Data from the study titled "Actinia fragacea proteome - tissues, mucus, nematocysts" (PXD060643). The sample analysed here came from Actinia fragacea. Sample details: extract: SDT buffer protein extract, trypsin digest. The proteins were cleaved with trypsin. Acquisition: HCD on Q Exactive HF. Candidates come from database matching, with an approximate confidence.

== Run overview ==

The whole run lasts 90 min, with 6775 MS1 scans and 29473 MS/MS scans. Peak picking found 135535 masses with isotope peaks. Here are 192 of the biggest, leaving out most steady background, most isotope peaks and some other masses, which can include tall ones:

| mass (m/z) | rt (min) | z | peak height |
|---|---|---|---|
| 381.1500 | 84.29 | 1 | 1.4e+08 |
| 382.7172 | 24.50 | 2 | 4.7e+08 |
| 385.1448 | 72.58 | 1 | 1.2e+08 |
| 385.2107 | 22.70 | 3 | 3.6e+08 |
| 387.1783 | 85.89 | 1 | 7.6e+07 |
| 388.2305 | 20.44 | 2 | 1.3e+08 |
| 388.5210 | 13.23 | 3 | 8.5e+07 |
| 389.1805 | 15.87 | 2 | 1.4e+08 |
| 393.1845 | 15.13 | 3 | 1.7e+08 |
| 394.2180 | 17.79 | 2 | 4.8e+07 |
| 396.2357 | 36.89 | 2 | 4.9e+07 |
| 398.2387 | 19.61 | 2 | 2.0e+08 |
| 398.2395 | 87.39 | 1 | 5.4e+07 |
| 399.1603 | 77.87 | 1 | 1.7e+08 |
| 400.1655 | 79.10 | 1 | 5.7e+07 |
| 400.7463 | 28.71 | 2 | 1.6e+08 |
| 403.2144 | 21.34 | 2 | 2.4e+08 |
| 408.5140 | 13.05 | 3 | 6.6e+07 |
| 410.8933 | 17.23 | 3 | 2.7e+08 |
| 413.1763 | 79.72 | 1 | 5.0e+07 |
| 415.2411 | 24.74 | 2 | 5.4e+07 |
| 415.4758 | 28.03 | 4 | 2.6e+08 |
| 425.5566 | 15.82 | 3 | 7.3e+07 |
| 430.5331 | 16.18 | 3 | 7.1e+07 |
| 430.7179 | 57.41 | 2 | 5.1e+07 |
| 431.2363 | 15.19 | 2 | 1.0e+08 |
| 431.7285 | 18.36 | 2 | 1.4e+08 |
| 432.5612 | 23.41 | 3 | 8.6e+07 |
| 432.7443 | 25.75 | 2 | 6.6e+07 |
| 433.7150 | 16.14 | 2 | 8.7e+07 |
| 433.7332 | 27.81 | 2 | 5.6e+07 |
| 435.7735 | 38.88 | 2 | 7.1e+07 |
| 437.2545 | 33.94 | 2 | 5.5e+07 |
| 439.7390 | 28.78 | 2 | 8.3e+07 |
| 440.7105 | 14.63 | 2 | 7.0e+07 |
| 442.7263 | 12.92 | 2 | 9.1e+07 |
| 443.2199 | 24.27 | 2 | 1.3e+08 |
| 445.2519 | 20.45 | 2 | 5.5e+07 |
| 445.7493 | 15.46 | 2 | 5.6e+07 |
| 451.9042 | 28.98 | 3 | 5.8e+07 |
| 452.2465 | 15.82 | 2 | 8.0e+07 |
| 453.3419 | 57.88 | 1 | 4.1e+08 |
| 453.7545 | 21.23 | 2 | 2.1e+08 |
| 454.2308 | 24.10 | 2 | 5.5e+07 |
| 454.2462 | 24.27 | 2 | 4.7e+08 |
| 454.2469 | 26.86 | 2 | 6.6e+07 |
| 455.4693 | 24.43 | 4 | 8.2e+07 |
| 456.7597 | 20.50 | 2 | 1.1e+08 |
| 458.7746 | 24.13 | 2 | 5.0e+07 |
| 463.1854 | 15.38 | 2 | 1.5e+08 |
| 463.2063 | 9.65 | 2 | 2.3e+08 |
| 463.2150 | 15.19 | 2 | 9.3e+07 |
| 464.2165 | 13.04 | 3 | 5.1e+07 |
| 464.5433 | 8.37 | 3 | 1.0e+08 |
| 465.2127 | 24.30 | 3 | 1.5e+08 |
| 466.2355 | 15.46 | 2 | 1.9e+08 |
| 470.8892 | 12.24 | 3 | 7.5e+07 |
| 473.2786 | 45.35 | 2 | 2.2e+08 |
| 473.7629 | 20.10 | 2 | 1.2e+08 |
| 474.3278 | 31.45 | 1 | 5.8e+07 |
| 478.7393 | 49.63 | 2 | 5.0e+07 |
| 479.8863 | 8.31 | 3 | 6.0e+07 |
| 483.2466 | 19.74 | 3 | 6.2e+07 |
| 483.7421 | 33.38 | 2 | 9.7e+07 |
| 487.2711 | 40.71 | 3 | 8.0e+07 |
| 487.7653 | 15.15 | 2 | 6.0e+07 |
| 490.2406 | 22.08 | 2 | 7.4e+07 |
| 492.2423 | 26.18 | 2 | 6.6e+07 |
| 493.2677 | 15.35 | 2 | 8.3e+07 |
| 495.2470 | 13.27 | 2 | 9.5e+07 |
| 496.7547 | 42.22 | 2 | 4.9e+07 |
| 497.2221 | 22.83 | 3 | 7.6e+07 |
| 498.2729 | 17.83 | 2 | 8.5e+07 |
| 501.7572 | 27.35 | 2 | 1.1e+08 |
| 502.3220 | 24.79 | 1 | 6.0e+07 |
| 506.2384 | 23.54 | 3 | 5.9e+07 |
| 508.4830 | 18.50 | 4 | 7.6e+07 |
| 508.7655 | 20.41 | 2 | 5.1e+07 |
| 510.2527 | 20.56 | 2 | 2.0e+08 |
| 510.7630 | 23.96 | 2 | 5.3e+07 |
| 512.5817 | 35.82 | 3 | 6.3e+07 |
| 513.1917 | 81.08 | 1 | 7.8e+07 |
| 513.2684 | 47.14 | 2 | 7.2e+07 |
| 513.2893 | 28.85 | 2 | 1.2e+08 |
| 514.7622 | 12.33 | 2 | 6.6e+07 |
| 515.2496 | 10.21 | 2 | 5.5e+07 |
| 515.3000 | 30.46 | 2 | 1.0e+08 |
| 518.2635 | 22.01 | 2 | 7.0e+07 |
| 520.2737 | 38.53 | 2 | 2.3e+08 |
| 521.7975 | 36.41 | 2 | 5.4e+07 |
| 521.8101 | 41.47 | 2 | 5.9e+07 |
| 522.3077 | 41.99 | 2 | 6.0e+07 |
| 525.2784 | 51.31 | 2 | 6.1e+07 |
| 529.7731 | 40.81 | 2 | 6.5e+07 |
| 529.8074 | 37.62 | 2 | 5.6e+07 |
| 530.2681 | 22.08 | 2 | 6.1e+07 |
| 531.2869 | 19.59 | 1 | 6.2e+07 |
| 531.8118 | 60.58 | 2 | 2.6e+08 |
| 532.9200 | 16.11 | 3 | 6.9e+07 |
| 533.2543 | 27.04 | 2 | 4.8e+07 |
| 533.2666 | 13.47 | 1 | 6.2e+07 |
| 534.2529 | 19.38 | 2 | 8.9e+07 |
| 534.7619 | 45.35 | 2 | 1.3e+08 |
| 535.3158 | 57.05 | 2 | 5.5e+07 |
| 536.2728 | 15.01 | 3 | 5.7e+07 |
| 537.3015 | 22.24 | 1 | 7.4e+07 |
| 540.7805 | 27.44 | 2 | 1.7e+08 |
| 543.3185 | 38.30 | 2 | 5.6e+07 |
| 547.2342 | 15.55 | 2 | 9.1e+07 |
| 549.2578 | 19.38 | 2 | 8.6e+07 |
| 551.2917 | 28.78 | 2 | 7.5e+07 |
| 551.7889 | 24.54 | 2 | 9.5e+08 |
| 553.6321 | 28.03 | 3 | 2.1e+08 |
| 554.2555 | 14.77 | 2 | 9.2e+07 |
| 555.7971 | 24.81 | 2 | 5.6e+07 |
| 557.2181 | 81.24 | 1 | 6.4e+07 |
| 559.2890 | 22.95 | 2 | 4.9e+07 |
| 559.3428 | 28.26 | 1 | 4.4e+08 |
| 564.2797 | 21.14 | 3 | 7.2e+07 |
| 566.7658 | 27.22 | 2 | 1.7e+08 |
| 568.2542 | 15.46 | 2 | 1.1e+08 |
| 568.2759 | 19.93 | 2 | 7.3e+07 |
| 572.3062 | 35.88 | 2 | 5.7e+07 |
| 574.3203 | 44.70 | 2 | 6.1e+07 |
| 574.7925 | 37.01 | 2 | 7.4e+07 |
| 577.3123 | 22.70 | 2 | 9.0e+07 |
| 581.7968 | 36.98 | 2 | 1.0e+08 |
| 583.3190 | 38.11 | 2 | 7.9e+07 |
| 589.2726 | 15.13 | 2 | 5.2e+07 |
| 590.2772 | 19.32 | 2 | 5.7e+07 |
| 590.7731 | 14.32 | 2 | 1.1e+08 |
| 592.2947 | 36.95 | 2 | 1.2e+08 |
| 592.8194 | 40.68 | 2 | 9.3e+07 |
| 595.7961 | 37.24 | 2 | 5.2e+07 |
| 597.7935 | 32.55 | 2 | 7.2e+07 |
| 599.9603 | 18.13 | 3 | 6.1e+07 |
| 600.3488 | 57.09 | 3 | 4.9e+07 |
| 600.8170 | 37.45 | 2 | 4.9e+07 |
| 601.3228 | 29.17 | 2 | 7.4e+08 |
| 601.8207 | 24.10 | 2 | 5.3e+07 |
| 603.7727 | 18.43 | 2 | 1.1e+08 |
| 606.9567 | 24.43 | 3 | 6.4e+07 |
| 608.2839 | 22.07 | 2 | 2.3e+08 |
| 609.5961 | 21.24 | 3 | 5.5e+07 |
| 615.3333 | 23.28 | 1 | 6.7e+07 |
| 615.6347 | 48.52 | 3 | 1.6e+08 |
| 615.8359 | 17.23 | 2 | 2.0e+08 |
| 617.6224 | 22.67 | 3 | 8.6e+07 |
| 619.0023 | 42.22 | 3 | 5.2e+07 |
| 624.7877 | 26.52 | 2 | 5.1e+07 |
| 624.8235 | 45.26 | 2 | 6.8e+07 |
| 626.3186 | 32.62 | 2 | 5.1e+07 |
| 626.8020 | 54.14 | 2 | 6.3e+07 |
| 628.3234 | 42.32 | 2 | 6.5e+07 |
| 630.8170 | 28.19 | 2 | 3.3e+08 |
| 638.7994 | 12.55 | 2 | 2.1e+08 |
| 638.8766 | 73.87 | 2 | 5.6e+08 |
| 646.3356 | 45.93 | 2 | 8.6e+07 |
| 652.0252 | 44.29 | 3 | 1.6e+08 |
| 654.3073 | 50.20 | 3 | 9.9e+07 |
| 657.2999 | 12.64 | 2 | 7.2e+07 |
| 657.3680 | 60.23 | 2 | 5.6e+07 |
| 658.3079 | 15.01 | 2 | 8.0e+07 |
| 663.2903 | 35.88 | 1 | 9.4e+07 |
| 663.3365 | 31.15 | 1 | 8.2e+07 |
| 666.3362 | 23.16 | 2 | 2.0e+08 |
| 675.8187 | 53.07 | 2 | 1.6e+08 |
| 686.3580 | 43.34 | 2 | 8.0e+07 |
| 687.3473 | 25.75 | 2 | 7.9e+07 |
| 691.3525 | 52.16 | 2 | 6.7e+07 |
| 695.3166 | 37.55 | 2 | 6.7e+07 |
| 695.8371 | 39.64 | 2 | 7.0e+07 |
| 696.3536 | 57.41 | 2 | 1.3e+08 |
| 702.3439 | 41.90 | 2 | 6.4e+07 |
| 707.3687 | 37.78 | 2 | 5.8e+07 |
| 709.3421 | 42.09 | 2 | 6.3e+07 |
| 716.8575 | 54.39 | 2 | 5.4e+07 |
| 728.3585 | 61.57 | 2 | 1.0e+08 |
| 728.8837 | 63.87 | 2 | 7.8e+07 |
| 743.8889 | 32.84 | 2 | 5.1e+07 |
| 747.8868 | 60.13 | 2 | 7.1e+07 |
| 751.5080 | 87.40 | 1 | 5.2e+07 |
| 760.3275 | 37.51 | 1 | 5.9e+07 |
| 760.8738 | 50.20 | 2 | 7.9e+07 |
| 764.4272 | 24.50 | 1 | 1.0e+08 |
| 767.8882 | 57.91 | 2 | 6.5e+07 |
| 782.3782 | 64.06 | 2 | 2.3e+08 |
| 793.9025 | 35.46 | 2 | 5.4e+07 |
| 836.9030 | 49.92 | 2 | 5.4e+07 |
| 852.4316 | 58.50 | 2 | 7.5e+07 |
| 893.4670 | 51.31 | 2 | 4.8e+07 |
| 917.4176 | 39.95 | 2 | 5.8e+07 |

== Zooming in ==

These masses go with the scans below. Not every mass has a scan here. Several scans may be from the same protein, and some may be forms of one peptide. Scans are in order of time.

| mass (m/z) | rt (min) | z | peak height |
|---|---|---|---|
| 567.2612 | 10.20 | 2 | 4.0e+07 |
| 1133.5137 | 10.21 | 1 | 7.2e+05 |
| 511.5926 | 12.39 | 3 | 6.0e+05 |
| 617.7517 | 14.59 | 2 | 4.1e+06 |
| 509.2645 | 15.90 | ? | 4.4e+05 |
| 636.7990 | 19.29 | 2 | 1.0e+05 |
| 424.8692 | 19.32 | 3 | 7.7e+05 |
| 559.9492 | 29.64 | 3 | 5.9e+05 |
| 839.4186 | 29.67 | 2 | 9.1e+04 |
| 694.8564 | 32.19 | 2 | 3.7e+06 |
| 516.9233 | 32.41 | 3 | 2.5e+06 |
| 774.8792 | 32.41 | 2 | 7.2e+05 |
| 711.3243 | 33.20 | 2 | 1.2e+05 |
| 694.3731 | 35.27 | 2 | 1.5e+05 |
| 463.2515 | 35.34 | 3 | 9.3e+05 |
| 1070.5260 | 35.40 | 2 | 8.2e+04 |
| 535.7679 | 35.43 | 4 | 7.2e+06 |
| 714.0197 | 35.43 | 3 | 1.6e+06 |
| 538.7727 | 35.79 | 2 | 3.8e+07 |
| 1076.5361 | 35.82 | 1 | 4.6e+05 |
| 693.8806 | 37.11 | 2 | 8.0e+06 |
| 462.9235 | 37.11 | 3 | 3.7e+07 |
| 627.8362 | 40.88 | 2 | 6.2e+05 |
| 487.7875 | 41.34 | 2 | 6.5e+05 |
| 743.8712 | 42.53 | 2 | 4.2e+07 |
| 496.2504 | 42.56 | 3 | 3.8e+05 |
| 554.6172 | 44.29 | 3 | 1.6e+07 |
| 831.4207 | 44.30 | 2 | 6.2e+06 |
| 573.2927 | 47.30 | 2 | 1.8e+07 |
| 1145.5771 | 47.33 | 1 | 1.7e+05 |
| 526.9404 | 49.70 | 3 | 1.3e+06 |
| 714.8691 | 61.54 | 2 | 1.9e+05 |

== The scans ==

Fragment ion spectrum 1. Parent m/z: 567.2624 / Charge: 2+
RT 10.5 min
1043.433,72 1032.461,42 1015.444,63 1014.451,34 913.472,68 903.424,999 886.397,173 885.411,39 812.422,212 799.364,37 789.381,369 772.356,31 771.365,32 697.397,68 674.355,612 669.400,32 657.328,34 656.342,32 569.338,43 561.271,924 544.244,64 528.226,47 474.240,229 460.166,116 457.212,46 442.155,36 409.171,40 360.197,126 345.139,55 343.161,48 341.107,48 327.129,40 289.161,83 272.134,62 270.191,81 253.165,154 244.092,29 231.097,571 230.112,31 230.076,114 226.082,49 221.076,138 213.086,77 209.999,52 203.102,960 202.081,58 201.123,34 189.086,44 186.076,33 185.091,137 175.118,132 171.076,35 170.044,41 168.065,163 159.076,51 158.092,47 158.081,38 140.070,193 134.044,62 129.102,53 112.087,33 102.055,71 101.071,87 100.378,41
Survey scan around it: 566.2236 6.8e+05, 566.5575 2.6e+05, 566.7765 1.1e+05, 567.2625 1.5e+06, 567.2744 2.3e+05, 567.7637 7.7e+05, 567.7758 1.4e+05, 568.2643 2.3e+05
Ion assignments: y1 at 175.118, y2 at 289.161, y3 at 360.197, y4 at 474.240, y5 at 561.271, y6 at 674.355, y7 at 789.381, y8 at 903.424, y9 at 1032.461, b2 at 231.097, b3 at 345.139, b4 at 460.166, y1-NH3 at 158.092, y2-NH3 at 272.134, y4-NH3 at 457.212, y5-NH3 at 544.244, y6-H2O at 656.342, y6-NH3 at 657.328, y7-H2O at 771.365, y7-NH3 at 772.356, y8-H2O at 885.411, y8-NH3 at 886.397, y9-H2O at 1014.451, y9-NH3 at 1015.444, b2-H2O at 213.086, b3-H2O at 327.129, b4-H2O at 442.155, a2 at 203.102, LS internal at 201.123, SN internal at 202.081, EN-H2O internal at 226.082, ND internal at 230.076, EN internal at 244.092, NDL internal at 343.161, immonium E at 102.055, immonium R-NH3 at 112.087
Sequence: TENDLSNANR (firm)
Protein: Major antigen-like (LOC116302485, A0A6P8ILG1, Actinia tenebrosa)

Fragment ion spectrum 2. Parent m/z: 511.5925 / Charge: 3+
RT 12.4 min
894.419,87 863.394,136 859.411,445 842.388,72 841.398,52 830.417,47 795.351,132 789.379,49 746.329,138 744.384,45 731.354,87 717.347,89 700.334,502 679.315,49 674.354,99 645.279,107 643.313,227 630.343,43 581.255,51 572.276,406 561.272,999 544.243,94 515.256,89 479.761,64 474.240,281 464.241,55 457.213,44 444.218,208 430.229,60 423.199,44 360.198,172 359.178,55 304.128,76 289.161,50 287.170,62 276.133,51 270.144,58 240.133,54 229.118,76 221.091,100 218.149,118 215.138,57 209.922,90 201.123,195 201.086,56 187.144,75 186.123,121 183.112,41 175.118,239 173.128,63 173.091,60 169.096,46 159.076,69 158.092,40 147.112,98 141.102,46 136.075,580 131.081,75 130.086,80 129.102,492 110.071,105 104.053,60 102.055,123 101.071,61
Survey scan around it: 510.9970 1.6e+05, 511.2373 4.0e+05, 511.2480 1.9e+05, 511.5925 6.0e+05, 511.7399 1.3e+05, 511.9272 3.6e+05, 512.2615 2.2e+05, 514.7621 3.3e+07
Against scan 1, this peptide measures about 399.25 Da heavier. The peaks in common include scan 1's y1, y2, y3, y4, y5, y6 and y7. Moved by the same mass: scan 1's b2 to 630.343 (b5 here), b3 to 744.384 (b6 here), b4 to 859.411 (b7 here).
Ion assignments: y1 at 175.118, y2 at 289.161, y3 at 360.198, y4 at 474.240, y5 at 561.272, y6 at 674.354, y7 at 789.379, b2 at 215.138, b5 at 630.343, b6 at 744.384, b7 at 859.411, y1-NH3 at 158.092, y4-NH3 at 457.213, y5-NH3 at 544.243, b7-H2O at 841.398, b7-NH3 at 842.388, a2 at 187.144, immonium E at 102.055
Sequence: LTK(+57.02)TENDLSNANR (fair); else LTKTE(+57.02)NDLSNANR (speculative)
The fragments leave the site open.
Protein: Major antigen-like (LOC116302485, A0A6P8ILG1, Actinia tenebrosa), if the peptide is right

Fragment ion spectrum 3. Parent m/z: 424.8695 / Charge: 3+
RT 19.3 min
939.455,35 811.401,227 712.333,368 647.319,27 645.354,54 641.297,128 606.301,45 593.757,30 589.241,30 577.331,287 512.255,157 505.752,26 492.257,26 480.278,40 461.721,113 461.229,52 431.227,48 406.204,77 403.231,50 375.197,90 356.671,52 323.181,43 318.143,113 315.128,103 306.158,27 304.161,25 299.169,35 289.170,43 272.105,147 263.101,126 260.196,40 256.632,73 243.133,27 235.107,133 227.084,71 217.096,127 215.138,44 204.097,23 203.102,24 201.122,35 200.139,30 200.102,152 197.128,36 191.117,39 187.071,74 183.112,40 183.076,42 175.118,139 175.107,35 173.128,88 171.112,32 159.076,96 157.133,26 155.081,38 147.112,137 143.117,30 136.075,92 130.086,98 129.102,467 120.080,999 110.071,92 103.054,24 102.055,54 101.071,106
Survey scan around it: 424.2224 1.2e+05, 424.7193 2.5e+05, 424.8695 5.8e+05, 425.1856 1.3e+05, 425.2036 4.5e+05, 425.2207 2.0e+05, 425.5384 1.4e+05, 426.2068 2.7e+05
Ion assignments: y1 at 175.118, y2 at 304.161, y3 at 375.197, y4 at 512.255, y4++ at 256.632, y5 at 641.297, y6 at 712.333, y6++ at 356.671, y7 at 811.401, y7++ at 406.204, y8 at 939.455, y9++ at 505.752, b2 at 263.101, y8-H2O++ at 461.229, y8-NH3++ at 461.721, a2 at 235.107, VA-CO internal at 143.117, DA-CO internal at 159.076, VA internal at 171.112, DA internal at 187.071, AQ internal at 200.102, AQV internal at 299.169, DAQ internal at 315.128, immonium Q at 101.071, immonium E at 102.055, immonium H at 110.071, immonium F at 120.080
Sequence: FDAQVAEHAER (firm)
Protein: Major antigen-like (LOC116302485, A0A6P8ILG1, Actinia tenebrosa)

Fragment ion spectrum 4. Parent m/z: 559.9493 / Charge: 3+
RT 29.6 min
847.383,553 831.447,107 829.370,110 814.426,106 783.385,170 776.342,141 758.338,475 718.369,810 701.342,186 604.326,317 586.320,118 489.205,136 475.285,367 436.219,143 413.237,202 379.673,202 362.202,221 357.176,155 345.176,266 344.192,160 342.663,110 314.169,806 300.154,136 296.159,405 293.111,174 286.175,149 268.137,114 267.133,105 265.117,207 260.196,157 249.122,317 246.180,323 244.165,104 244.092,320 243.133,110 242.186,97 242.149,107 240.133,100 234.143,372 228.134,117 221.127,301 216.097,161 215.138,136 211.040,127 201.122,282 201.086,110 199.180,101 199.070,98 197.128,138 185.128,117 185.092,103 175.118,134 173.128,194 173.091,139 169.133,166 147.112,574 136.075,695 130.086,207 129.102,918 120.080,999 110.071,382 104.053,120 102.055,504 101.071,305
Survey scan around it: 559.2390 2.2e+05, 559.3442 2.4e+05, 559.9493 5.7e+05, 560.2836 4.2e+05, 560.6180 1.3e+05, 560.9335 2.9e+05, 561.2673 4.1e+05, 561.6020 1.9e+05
Ion assignments: y1 at 147.112, y2 at 234.143, y3 at 362.202, y4 at 475.285, y5 at 604.326, y6 at 718.369, y7 at 831.447, b2 at 242.186, b6 at 776.342, b7 at 847.383, y1-H2O at 129.102, y1-NH3 at 130.086, y3-H2O at 344.192, y3-NH3 at 345.176, y3-NH3++ at 173.091, y5-H2O at 586.320, y6-NH3 at 701.342, y7-NH3 at 814.426, b6-H2O at 758.338, b6-H2O++ at 379.673, b7-CH4SO at 783.385, b7-H2O at 829.370, EAL-H2O internal at 296.159, EAL internal at 314.169, LNE internal at 357.176, immonium Q at 101.071, immonium E at 102.055, immonium M at 104.053
Sequence: IKEM(+15.99)EEALNELQSK (firm)
Protein: Major antigen-like (LOC116302485, A0A6P8ILG1, Actinia tenebrosa)

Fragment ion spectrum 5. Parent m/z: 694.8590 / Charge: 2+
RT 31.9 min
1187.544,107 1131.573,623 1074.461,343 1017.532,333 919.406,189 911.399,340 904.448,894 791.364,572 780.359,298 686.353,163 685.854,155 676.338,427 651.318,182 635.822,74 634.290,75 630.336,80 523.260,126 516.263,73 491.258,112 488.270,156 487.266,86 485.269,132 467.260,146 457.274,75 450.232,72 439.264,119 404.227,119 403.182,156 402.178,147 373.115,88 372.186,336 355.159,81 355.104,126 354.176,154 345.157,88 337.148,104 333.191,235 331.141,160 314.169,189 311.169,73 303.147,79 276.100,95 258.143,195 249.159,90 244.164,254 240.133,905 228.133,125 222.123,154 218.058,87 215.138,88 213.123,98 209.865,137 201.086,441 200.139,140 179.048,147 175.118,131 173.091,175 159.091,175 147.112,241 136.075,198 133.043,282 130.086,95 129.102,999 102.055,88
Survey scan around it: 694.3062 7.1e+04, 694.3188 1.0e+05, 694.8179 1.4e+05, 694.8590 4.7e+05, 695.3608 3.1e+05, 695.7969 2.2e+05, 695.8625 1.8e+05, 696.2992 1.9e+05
Ion assignments: y1 at 147.112, y2 at 333.191, y3 at 404.227, y4 at 491.258, y6 at 676.338, y7 at 791.364, y8 at 904.448, y9 at 1017.532, y10 at 1131.573, y11++ at 630.336, b2 at 258.143, b3 at 372.186, b4 at 485.269, y1-H2O at 129.102, y1-NH3 at 130.086, b2-H2O at 240.133, b3-H2O at 354.176, b3-NH3 at 355.159, b4-H2O at 467.260, a1 at 102.055, a4 at 457.274, precursor-H2O++ at 685.854, NI-CO internal at 200.139, NI internal at 228.133, immonium W at 159.091, precursor-H2O++ M+1 at 686.353
Sequence: EKNILDGQSAWK (firm)
Protein: Major antigen-like (LOC116302485, A0A6P8ILG1, Actinia tenebrosa)

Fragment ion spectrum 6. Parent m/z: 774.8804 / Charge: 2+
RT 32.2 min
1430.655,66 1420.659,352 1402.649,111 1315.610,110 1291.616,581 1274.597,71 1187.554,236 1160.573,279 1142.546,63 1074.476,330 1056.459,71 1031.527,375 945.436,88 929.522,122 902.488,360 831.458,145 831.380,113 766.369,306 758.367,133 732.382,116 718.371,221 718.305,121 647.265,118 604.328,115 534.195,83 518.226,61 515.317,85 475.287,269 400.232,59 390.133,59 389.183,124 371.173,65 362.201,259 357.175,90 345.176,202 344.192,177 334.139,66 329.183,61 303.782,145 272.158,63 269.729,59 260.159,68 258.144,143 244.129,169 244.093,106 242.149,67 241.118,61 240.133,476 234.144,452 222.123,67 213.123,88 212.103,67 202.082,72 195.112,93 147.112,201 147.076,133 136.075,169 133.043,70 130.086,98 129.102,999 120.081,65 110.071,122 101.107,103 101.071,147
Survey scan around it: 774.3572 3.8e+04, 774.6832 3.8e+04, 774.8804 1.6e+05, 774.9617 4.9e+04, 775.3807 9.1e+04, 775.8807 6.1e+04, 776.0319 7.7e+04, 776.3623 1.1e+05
Compared with scan 4, the neutral mass is about 129.08 Da lighter. Recurring here: scan 4's y1, y2, y3, y4, y5, y6 and y7. Moved by the same mass: scan 4's b6 to 647.265 (b5 here), b7 to 718.305 (b6 here).
Ion assignments: y1 at 147.112, y2 at 234.144, y3 at 362.201, y4 at 475.287, y5 at 604.328, y6 at 718.371, y7 at 831.458, y8 at 902.488, y9 at 1031.527, y10 at 1160.573, y11 at 1291.616, y12 at 1420.659, b2 at 258.144, b3 at 389.183, b4 at 518.226, b5 at 647.265, b6 at 718.305, b7 at 831.380, b8 at 945.436, b9 at 1074.476, b10 at 1187.554, b11 at 1315.610, b12 at 1402.649, y1-H2O at 129.102, y1-NH3 at 130.086, y3-H2O at 344.192, y3-NH3 at 345.176, y11-NH3 at 1274.597, b2-H2O at 240.133, b2-NH3 at 241.118, b3-H2O at 371.173, b9-H2O at 1056.459, a1 at 101.107, precursor-NH3++ at 766.369, LQ internal at 242.149, NE internal at 244.093, LQS internal at 329.183, LNE internal at 357.175, EME internal at 390.133, immonium Q at 101.071
Sequence: KEMEEALNELQSK (firm)
Protein: Major antigen-like (LOC116302485, A0A6P8ILG1, Actinia tenebrosa)

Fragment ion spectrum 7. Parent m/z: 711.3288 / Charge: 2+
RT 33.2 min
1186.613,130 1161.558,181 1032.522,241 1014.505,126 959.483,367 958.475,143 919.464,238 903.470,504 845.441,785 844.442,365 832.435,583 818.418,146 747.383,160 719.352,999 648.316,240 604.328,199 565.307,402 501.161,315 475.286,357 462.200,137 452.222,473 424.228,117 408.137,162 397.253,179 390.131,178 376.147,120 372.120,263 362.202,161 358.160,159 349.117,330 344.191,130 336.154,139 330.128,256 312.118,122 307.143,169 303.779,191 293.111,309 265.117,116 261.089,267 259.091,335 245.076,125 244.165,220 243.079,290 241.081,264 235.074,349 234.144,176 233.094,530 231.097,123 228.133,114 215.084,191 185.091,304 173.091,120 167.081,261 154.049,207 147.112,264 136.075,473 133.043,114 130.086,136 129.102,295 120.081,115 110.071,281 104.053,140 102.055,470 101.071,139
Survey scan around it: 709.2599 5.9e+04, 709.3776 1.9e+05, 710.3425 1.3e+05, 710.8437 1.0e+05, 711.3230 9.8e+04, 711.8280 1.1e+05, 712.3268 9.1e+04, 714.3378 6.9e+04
Relative to scan 6, this peptide measures about 127.10 Da lighter. Shared peaks include that scan's y1, y2, y3, y4 and y5.
Ion assignments: y1 at 147.112, y2 at 234.144, y3 at 362.202, y4 at 475.286, y5 at 604.328, y6 at 719.352, y7 at 832.435, y8 at 903.470, y9 at 1032.522, y10 at 1161.558, b2 at 261.089, b3 at 390.131, y1-H2O at 129.102, y1-NH3 at 130.086, y3-H2O at 344.191, y9-H2O at 1014.505, b2-H2O at 243.079, b3-H2O at 372.120, b4-H2O at 501.161, a1 at 102.055, a2 at 233.094, EEA-H2O internal at 312.118, EEA internal at 330.128, LN(+0.98)E internal at 358.160, immonium Q at 101.071, immonium M at 104.053
Sequence: EMEEALN(+0.98)ELQSK (firm)
Protein: Major antigen-like (LOC116302485, A0A6P8ILG1, Actinia tenebrosa)

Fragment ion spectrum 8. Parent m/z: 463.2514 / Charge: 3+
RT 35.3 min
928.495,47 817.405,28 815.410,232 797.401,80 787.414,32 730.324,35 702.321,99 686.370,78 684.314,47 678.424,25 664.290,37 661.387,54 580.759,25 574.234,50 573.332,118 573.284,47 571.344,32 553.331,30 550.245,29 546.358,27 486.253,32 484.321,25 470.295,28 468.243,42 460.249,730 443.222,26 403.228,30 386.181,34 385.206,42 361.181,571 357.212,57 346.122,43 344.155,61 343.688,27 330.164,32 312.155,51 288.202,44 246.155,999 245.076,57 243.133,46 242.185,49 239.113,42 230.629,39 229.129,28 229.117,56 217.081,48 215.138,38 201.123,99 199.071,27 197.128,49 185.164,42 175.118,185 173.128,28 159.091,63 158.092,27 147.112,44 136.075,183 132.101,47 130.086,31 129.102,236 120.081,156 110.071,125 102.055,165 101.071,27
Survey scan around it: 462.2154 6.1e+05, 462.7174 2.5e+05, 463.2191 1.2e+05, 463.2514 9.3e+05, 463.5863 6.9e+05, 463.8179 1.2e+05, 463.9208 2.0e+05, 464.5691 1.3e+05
Ion assignments: y1 at 175.118, y2 at 246.155, y3 at 361.181, y4 at 460.249, y4++ at 230.629, y5 at 573.332, y7 at 817.405, b2 at 242.185, b3 at 357.212, b4 at 470.295, b5 at 571.344, b6 at 686.370, b6++ at 343.688, b7 at 815.410, b8 at 928.495, y1-NH3 at 158.092, y2-NH3 at 229.129, y3-NH3 at 344.155, y4-NH3 at 443.222, b5-H2O at 553.331, b7-H2O at 797.401, a7 at 787.414, LT-H2O internal at 197.128, TD-H2O internal at 199.071, DL-CO internal at 201.123, LT internal at 215.138, TD internal at 217.081, DL internal at 229.117, EI internal at 243.133, DE internal at 245.076, DLT-H2O internal at 312.155, DLT internal at 330.164, TDE internal at 346.122, immonium E at 102.055
Sequence: IKDLTDEIVN(+0.98)AR (firm)
Protein: Major antigen-like (LOC116302485, A0A6P8ILG1, Actinia tenebrosa)

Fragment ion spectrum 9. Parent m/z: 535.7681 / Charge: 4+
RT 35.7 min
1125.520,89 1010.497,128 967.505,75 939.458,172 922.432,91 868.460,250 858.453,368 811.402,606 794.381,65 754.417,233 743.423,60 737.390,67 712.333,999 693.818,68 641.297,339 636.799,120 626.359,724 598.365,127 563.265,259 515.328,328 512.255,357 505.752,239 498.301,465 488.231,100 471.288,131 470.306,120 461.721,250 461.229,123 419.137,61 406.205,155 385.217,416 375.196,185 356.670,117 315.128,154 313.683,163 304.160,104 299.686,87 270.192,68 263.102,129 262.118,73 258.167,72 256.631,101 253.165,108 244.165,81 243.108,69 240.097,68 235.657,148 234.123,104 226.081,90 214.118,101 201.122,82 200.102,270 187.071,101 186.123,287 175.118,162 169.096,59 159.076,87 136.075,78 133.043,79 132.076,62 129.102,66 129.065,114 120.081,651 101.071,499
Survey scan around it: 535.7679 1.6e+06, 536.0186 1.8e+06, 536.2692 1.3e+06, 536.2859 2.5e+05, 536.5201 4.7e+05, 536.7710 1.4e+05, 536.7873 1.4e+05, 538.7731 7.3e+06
Compared with scan 3, this peptide measures about 867.46 Da heavier. Recurring here: that scan's y4++, y5, y6, y6++, y7, y7++, y8 and y9++.
Ion assignments: y1 at 175.118, y2 at 304.160, y3 at 375.196, y4 at 512.255, y4++ at 256.631, y5 at 641.297, y6 at 712.333, y6++ at 356.670, y7 at 811.402, y7++ at 406.205, y8 at 939.458, y9 at 1010.497, y9++ at 505.752, y10 at 1125.520, y10++ at 563.265, y11++ at 636.799, y12++ at 693.818, b2 at 270.192, b3 at 385.217, b4 at 498.301, b5 at 626.359, b5++ at 313.683, b6 at 754.417, b7 at 868.460, y7-NH3 at 794.381, y8-NH3 at 922.432, y8-H2O++ at 461.229, y8-NH3++ at 461.721, b2-NH3 at 253.165, b6-NH3 at 737.390, a4 at 470.306, a5 at 598.365, DA-CO internal at 159.076, DA internal at 187.071, AQ internal at 200.102, NF-CO internal at 234.123, QN internal at 243.108, NF internal at 262.118, FD internal at 263.102, DAQ internal at 315.128, immonium Q at 101.071, immonium F at 120.081
Sequence: LRDLQQNFDAQVAEHAER (firm)
Protein: Major antigen-like (LOC116302485, A0A6P8ILG1, Actinia tenebrosa)

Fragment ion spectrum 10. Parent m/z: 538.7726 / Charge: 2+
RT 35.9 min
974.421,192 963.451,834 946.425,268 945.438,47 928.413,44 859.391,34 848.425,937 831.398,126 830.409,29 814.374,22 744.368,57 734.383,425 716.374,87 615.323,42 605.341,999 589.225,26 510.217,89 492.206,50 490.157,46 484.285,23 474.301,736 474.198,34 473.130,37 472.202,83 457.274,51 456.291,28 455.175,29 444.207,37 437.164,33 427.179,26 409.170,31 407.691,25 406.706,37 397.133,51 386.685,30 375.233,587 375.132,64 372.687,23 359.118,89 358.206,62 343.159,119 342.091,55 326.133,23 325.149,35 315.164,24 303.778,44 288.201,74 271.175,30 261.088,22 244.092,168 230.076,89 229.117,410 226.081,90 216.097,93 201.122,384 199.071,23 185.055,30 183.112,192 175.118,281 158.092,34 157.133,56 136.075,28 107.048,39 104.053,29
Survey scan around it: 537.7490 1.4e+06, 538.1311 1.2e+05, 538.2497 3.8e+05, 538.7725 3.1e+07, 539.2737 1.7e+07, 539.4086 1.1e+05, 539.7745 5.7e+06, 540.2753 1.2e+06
Ion assignments: y1 at 175.118, y2 at 288.201, y3 at 375.233, y4 at 474.301, y5 at 605.341, y6 at 734.383, y7 at 848.425, y8 at 963.451, b2 at 229.117, b3 at 343.159, b4 at 472.202, y1-NH3 at 158.092, y2-NH3 at 271.175, y3-NH3 at 358.206, y4-H2O at 456.291, y4-NH3 at 457.274, y6-H2O at 716.374, y7-H2O at 830.409, y7-NH3 at 831.398, y8-H2O at 945.438, y8-NH3 at 946.425, b3-H2O at 325.149, b3-NH3 at 326.133, b4-NH3 at 455.175, a2 at 201.122, a3 at 315.164, a4 at 444.207, NE-CO internal at 216.097, NE-H2O internal at 226.081, DN internal at 230.076, NE internal at 244.092, EM internal at 261.088, DNE internal at 359.118, NEM internal at 375.132, NEMV internal at 474.198, DNEM internal at 490.157, immonium M at 104.053
Sequence: LDNEMVSLR (firm)
Protein: Major antigen-like (LOC116302485, A0A6P8ILG1, Actinia tenebrosa)

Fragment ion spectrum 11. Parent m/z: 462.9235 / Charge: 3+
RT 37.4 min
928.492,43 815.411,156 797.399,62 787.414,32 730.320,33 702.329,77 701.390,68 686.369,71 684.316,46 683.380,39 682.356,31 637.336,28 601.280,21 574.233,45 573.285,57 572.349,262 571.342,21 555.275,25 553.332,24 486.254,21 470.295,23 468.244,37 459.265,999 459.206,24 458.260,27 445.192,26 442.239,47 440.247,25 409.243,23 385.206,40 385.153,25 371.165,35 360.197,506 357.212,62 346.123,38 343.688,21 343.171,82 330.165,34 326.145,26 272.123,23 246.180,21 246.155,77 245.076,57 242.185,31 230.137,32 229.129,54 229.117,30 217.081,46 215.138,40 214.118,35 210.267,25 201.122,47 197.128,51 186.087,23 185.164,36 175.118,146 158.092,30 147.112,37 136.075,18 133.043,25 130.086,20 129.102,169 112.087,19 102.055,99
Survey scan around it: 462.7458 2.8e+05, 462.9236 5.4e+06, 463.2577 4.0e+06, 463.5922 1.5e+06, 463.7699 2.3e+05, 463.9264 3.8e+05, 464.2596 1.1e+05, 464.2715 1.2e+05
Relative to scan 8, this peptide measures about 0.98 Da lighter. Recurring here: scan 8's b4, b5, b6, b6++, b7, b8, y1 and y2. Moved by the same mass, divided by the ion's charge: scan 8's y3 to 360.197, y4 to 459.265, y4++ to 230.137, y5 to 572.349.
Ion assignments: y1 at 175.118, y2 at 246.155, y3 at 360.197, y4 at 459.265, y4++ at 230.137, y5 at 572.349, y6 at 701.390, y10++ at 573.285, y11++ at 637.336, b2 at 242.185, b3 at 357.212, b4 at 470.295, b5 at 571.342, b6 at 686.369, b6++ at 343.688, b7 at 815.411, b8 at 928.492, y1-NH3 at 158.092, y2-NH3 at 229.129, y3-NH3 at 343.171, y4-NH3 at 442.239, y6-H2O at 683.380, b5-H2O at 553.332, b7-H2O at 797.399, a7 at 787.414, NA internal at 186.087, LT-H2O internal at 197.128, DL-CO internal at 201.122, VN internal at 214.118, LT internal at 215.138, TD internal at 217.081, DL internal at 229.117, DE internal at 245.076, DLT internal at 330.165, TDE internal at 346.123, DLTD internal at 445.192, KDLT internal at 458.260, LTDE internal at 459.206, immonium E at 102.055, immonium R-NH3 at 112.087
Sequence: IKDLTDEIVNAR (firm)
Protein: Major antigen-like (LOC116302485, A0A6P8ILG1, Actinia tenebrosa)

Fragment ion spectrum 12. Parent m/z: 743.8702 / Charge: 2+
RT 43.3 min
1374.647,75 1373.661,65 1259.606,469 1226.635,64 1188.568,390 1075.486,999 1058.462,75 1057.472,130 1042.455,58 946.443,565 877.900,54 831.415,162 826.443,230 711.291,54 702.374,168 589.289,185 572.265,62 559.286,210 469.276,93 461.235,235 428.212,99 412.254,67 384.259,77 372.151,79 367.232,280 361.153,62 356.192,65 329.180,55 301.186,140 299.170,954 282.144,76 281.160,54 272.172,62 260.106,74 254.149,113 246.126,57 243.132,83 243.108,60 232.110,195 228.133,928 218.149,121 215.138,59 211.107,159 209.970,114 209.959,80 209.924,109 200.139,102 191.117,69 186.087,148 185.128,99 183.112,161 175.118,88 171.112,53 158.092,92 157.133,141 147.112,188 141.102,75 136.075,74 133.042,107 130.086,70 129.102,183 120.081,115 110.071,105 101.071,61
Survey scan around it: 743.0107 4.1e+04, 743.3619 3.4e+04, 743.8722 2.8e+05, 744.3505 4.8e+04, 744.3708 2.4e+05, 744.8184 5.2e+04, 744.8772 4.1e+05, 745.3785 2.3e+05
Ion assignments: y1 at 147.112, y2 at 218.149, y4 at 461.235, y5 at 589.289, y6 at 702.374, y7 at 831.415, y8 at 946.443, y9 at 1075.486, y10 at 1188.568, y11 at 1259.606, b2 at 228.133, b3 at 299.170, b4 at 412.254, y1-H2O at 129.102, y1-NH3 at 130.086, y3-H2O at 329.180, y5-NH3 at 572.265, y9-H2O at 1057.472, y9-NH3 at 1058.462, b2-NH3 at 211.107, b3-H2O at 281.160, b3-NH3 at 282.144, a2 at 200.139, a4 at 384.259, AL-CO internal at 157.133, NA-CO internal at 158.092, AL internal at 185.128, NA internal at 186.087, LE-CO internal at 215.138, QN internal at 243.108, LE internal at 243.132, LQN internal at 356.192, QNE internal at 372.151, NALE internal at 428.212, immonium Q at 101.071
Sequence: INALEDELQNEAK (firm)
Protein: Major antigen-like (LOC116302485, A0A6P8ILG1, Actinia tenebrosa)

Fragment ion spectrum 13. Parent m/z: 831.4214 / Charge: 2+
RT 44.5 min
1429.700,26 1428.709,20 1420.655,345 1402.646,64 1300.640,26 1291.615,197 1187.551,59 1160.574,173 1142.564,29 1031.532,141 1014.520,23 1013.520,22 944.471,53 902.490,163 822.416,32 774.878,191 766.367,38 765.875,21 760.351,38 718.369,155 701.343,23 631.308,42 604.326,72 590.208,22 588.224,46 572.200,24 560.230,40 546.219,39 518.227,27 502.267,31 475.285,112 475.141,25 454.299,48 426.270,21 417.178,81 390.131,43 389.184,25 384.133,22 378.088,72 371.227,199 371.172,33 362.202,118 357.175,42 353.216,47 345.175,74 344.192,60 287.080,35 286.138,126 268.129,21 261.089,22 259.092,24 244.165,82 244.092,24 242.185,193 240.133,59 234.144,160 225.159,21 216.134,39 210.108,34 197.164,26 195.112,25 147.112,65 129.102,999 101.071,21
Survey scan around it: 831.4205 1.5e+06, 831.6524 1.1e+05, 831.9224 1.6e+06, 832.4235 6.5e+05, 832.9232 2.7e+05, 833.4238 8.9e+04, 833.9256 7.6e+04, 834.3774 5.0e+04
Relative to scan 4, the neutral mass is about 16.00 Da lighter. Shared peaks include scan 4's b2, y1, y2, y3, y4, y5 and y6. Shifted by that mass: that scan's b6 to 760.351.
Ion assignments: y1 at 147.112, y2 at 234.144, y3 at 362.202, y4 at 475.285, y5 at 604.326, y6 at 718.369, y8 at 902.490, y9 at 1031.532, y10 at 1160.574, y11 at 1291.615, y12 at 1420.655, y13++ at 774.878, b2 at 242.185, b3 at 371.227, b4 at 502.267, b5 at 631.308, b6 at 760.351, b8 at 944.471, b10 at 1187.551, b11 at 1300.640, b12 at 1428.709, y1-H2O at 129.102, y2-H2O at 216.134, y3-H2O at 344.192, y3-NH3 at 345.175, y6-NH3 at 701.343, y9-H2O at 1013.520, y10-H2O at 1142.564, y12-H2O at 1402.646, y13-H2O++ at 765.875, y13-NH3++ at 766.367, b2-NH3 at 225.159, b3-H2O at 353.216, precursor-H2O++ at 822.416, NE internal at 244.092, EE internal at 259.092, EM internal at 261.089, LNE internal at 357.175, KEM-H2O internal at 371.172, KEM internal at 389.184, EME internal at 390.131, KEME internal at 518.227, immonium Q at 101.071, y9-H2O M+1 at 1014.520, b12 M+1 at 1429.700
Sequence: IKEMEEALNELQSK (firm)
Protein: Major antigen-like (LOC116302485, A0A6P8ILG1, Actinia tenebrosa)

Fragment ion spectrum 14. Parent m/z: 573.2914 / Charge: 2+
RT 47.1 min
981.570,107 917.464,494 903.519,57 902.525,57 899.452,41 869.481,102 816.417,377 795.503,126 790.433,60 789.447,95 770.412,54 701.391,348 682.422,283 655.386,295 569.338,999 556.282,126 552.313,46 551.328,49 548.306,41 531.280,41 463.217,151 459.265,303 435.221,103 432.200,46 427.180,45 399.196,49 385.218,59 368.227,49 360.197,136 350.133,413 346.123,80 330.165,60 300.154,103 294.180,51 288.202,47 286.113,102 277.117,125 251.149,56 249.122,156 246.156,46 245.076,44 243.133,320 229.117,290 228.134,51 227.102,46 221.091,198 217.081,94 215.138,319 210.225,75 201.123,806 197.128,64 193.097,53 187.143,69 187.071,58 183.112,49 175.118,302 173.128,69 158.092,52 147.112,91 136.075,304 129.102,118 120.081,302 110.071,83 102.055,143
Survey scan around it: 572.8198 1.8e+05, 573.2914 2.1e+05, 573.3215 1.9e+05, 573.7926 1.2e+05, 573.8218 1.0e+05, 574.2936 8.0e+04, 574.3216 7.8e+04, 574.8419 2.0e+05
Relative to scan 11, the neutral mass is about 241.18 Da lighter. Recurring here: that scan's y1, y2, y3, y4 and y6. Shifted by that mass: scan 11's b4 to 229.117 (b2 here), b5 to 330.165 (b3 here).
Ion assignments: y1 at 175.118, y2 at 246.156, y3 at 360.197, y4 at 459.265, y6 at 701.391, y7 at 816.417, y8 at 917.464, b2 at 229.117, b3 at 330.165, y1-NH3 at 158.092, y8-H2O at 899.452, b4-H2O at 427.180, a2 at 201.123, TDE internal at 346.123, immonium E at 102.055
Sequence: DLTDEIVNAR (firm)
Protein: Major antigen-like (LOC116302485, A0A6P8ILG1, Actinia tenebrosa)

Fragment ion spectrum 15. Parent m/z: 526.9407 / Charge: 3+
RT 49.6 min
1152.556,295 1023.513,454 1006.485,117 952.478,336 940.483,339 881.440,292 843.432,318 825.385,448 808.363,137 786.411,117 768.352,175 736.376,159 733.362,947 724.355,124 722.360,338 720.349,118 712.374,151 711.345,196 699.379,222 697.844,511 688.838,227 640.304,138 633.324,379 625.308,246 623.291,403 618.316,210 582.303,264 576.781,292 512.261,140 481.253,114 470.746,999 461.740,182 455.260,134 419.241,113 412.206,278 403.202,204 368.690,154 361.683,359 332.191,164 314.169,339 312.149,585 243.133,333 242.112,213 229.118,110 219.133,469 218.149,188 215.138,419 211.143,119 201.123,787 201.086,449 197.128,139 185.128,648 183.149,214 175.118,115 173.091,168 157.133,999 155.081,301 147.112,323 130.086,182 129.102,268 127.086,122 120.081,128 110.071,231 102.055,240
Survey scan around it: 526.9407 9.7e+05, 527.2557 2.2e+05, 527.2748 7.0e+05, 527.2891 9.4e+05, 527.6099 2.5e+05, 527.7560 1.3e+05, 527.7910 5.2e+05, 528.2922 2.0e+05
Ion assignments: no ion series assigned
Sequence: no peptide assigned

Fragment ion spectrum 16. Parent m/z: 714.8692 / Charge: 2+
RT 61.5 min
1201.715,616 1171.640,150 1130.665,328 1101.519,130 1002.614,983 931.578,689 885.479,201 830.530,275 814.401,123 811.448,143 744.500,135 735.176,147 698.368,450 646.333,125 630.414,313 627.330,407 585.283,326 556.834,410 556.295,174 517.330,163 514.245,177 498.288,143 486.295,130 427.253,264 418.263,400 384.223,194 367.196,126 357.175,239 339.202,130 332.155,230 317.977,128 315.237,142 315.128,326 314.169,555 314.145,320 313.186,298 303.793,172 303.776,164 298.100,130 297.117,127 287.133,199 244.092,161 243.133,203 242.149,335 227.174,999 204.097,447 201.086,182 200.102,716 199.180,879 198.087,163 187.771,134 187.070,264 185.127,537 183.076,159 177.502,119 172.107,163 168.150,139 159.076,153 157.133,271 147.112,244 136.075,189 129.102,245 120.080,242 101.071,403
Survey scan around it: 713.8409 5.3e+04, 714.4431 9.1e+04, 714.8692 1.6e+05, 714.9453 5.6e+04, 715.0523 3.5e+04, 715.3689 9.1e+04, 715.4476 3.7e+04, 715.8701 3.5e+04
Ion assignments: y2 at 204.097, y3 at 332.155, b2 at 185.127, b3 at 314.169, b4 at 427.253, b5 at 556.295, b6 at 627.330, b7 at 698.368, b8 at 811.448, y2-NH3 at 187.070, y3-H2O at 314.145, y3-NH3 at 315.128, a2 at 157.133, QSA internal at 287.133, ALQ internal at 313.186, AALQ internal at 384.223, immonium Q at 101.071
Sequence: IAELEAALQSAQNA (firm)
Protein: Major antigen-like (LOC116302485, A0A6P8ILG1, Actinia tenebrosa)

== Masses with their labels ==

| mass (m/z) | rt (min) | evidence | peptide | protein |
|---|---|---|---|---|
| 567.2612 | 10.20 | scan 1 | TENDLSNANR | Major antigen-like (A0A6P8ILG1) |
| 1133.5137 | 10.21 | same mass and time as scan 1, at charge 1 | TENDLSNANR | Major antigen-like (A0A6P8ILG1) |
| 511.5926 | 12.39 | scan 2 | LTK(+57.02)TENDLSNANR (uncertain) | Major antigen-like (A0A6P8ILG1), if the peptide is right |
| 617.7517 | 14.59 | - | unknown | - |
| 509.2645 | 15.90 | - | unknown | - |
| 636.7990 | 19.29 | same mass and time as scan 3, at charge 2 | FDAQVAEHAER | Major antigen-like (A0A6P8ILG1) |
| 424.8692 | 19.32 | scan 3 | FDAQVAEHAER | Major antigen-like (A0A6P8ILG1) |
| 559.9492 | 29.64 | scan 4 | IKEM(+15.99)EEALNELQSK | Major antigen-like (A0A6P8ILG1) |
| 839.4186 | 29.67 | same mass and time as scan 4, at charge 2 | IKEM(+15.99)EEALNELQSK | Major antigen-like (A0A6P8ILG1) |
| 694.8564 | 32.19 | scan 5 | EKNILDGQSAWK | Major antigen-like (A0A6P8ILG1) |
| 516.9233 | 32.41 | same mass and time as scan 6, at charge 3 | KEMEEALNELQSK | Major antigen-like (A0A6P8ILG1) |
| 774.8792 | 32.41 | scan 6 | KEMEEALNELQSK | Major antigen-like (A0A6P8ILG1) |
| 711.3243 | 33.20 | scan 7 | EMEEALN(+0.98)ELQSK | Major antigen-like (A0A6P8ILG1) |
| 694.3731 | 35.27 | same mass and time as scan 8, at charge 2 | IKDLTDEIVN(+0.98)AR | Major antigen-like (A0A6P8ILG1) |
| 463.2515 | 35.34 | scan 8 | IKDLTDEIVN(+0.98)AR | Major antigen-like (A0A6P8ILG1) |
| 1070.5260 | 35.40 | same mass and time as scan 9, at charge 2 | LRDLQQNFDAQVAEHAER | Major antigen-like (A0A6P8ILG1) |
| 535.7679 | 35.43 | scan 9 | LRDLQQNFDAQVAEHAER | Major antigen-like (A0A6P8ILG1) |
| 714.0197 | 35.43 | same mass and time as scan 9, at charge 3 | LRDLQQNFDAQVAEHAER | Major antigen-like (A0A6P8ILG1) |
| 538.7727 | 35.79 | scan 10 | LDNEMVSLR | Major antigen-like (A0A6P8ILG1) |
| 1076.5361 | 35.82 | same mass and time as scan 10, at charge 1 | LDNEMVSLR | Major antigen-like (A0A6P8ILG1) |
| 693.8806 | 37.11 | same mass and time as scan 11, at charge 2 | IKDLTDEIVNAR | Major antigen-like (A0A6P8ILG1) |
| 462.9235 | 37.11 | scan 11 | IKDLTDEIVNAR | Major antigen-like (A0A6P8ILG1) |
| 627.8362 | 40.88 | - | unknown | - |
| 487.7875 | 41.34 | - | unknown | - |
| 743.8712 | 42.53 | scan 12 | INALEDELQNEAK | Major antigen-like (A0A6P8ILG1) |
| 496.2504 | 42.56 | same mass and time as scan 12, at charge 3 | INALEDELQNEAK | Major antigen-like (A0A6P8ILG1) |
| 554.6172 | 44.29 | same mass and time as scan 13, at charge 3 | IKEMEEALNELQSK | Major antigen-like (A0A6P8ILG1) |
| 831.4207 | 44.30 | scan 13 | IKEMEEALNELQSK | Major antigen-like (A0A6P8ILG1) |
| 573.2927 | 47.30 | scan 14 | DLTDEIVNAR | Major antigen-like (A0A6P8ILG1) |
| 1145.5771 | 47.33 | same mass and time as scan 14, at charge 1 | DLTDEIVNAR | Major antigen-like (A0A6P8ILG1) |
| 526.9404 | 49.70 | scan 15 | unknown | - |
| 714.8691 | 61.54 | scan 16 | IAELEAALQSAQNA | Major antigen-like (A0A6P8ILG1) |

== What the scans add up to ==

- Scans 1, 3, 4, 5, 6, 7, 8, 9, 10, 11, 12, 13, 14 and 16: 12 peptides of Major antigen-like (LOC116302485, A0A6P8ILG1, Actinia tenebrosa). These scans cover residues 2069-2077, 2083-2104, 2108-2121, 2164-2175, 2206-2219, 2234-2246 and 2276-2293 of its 2835 residues. Scan 2 may belong here too.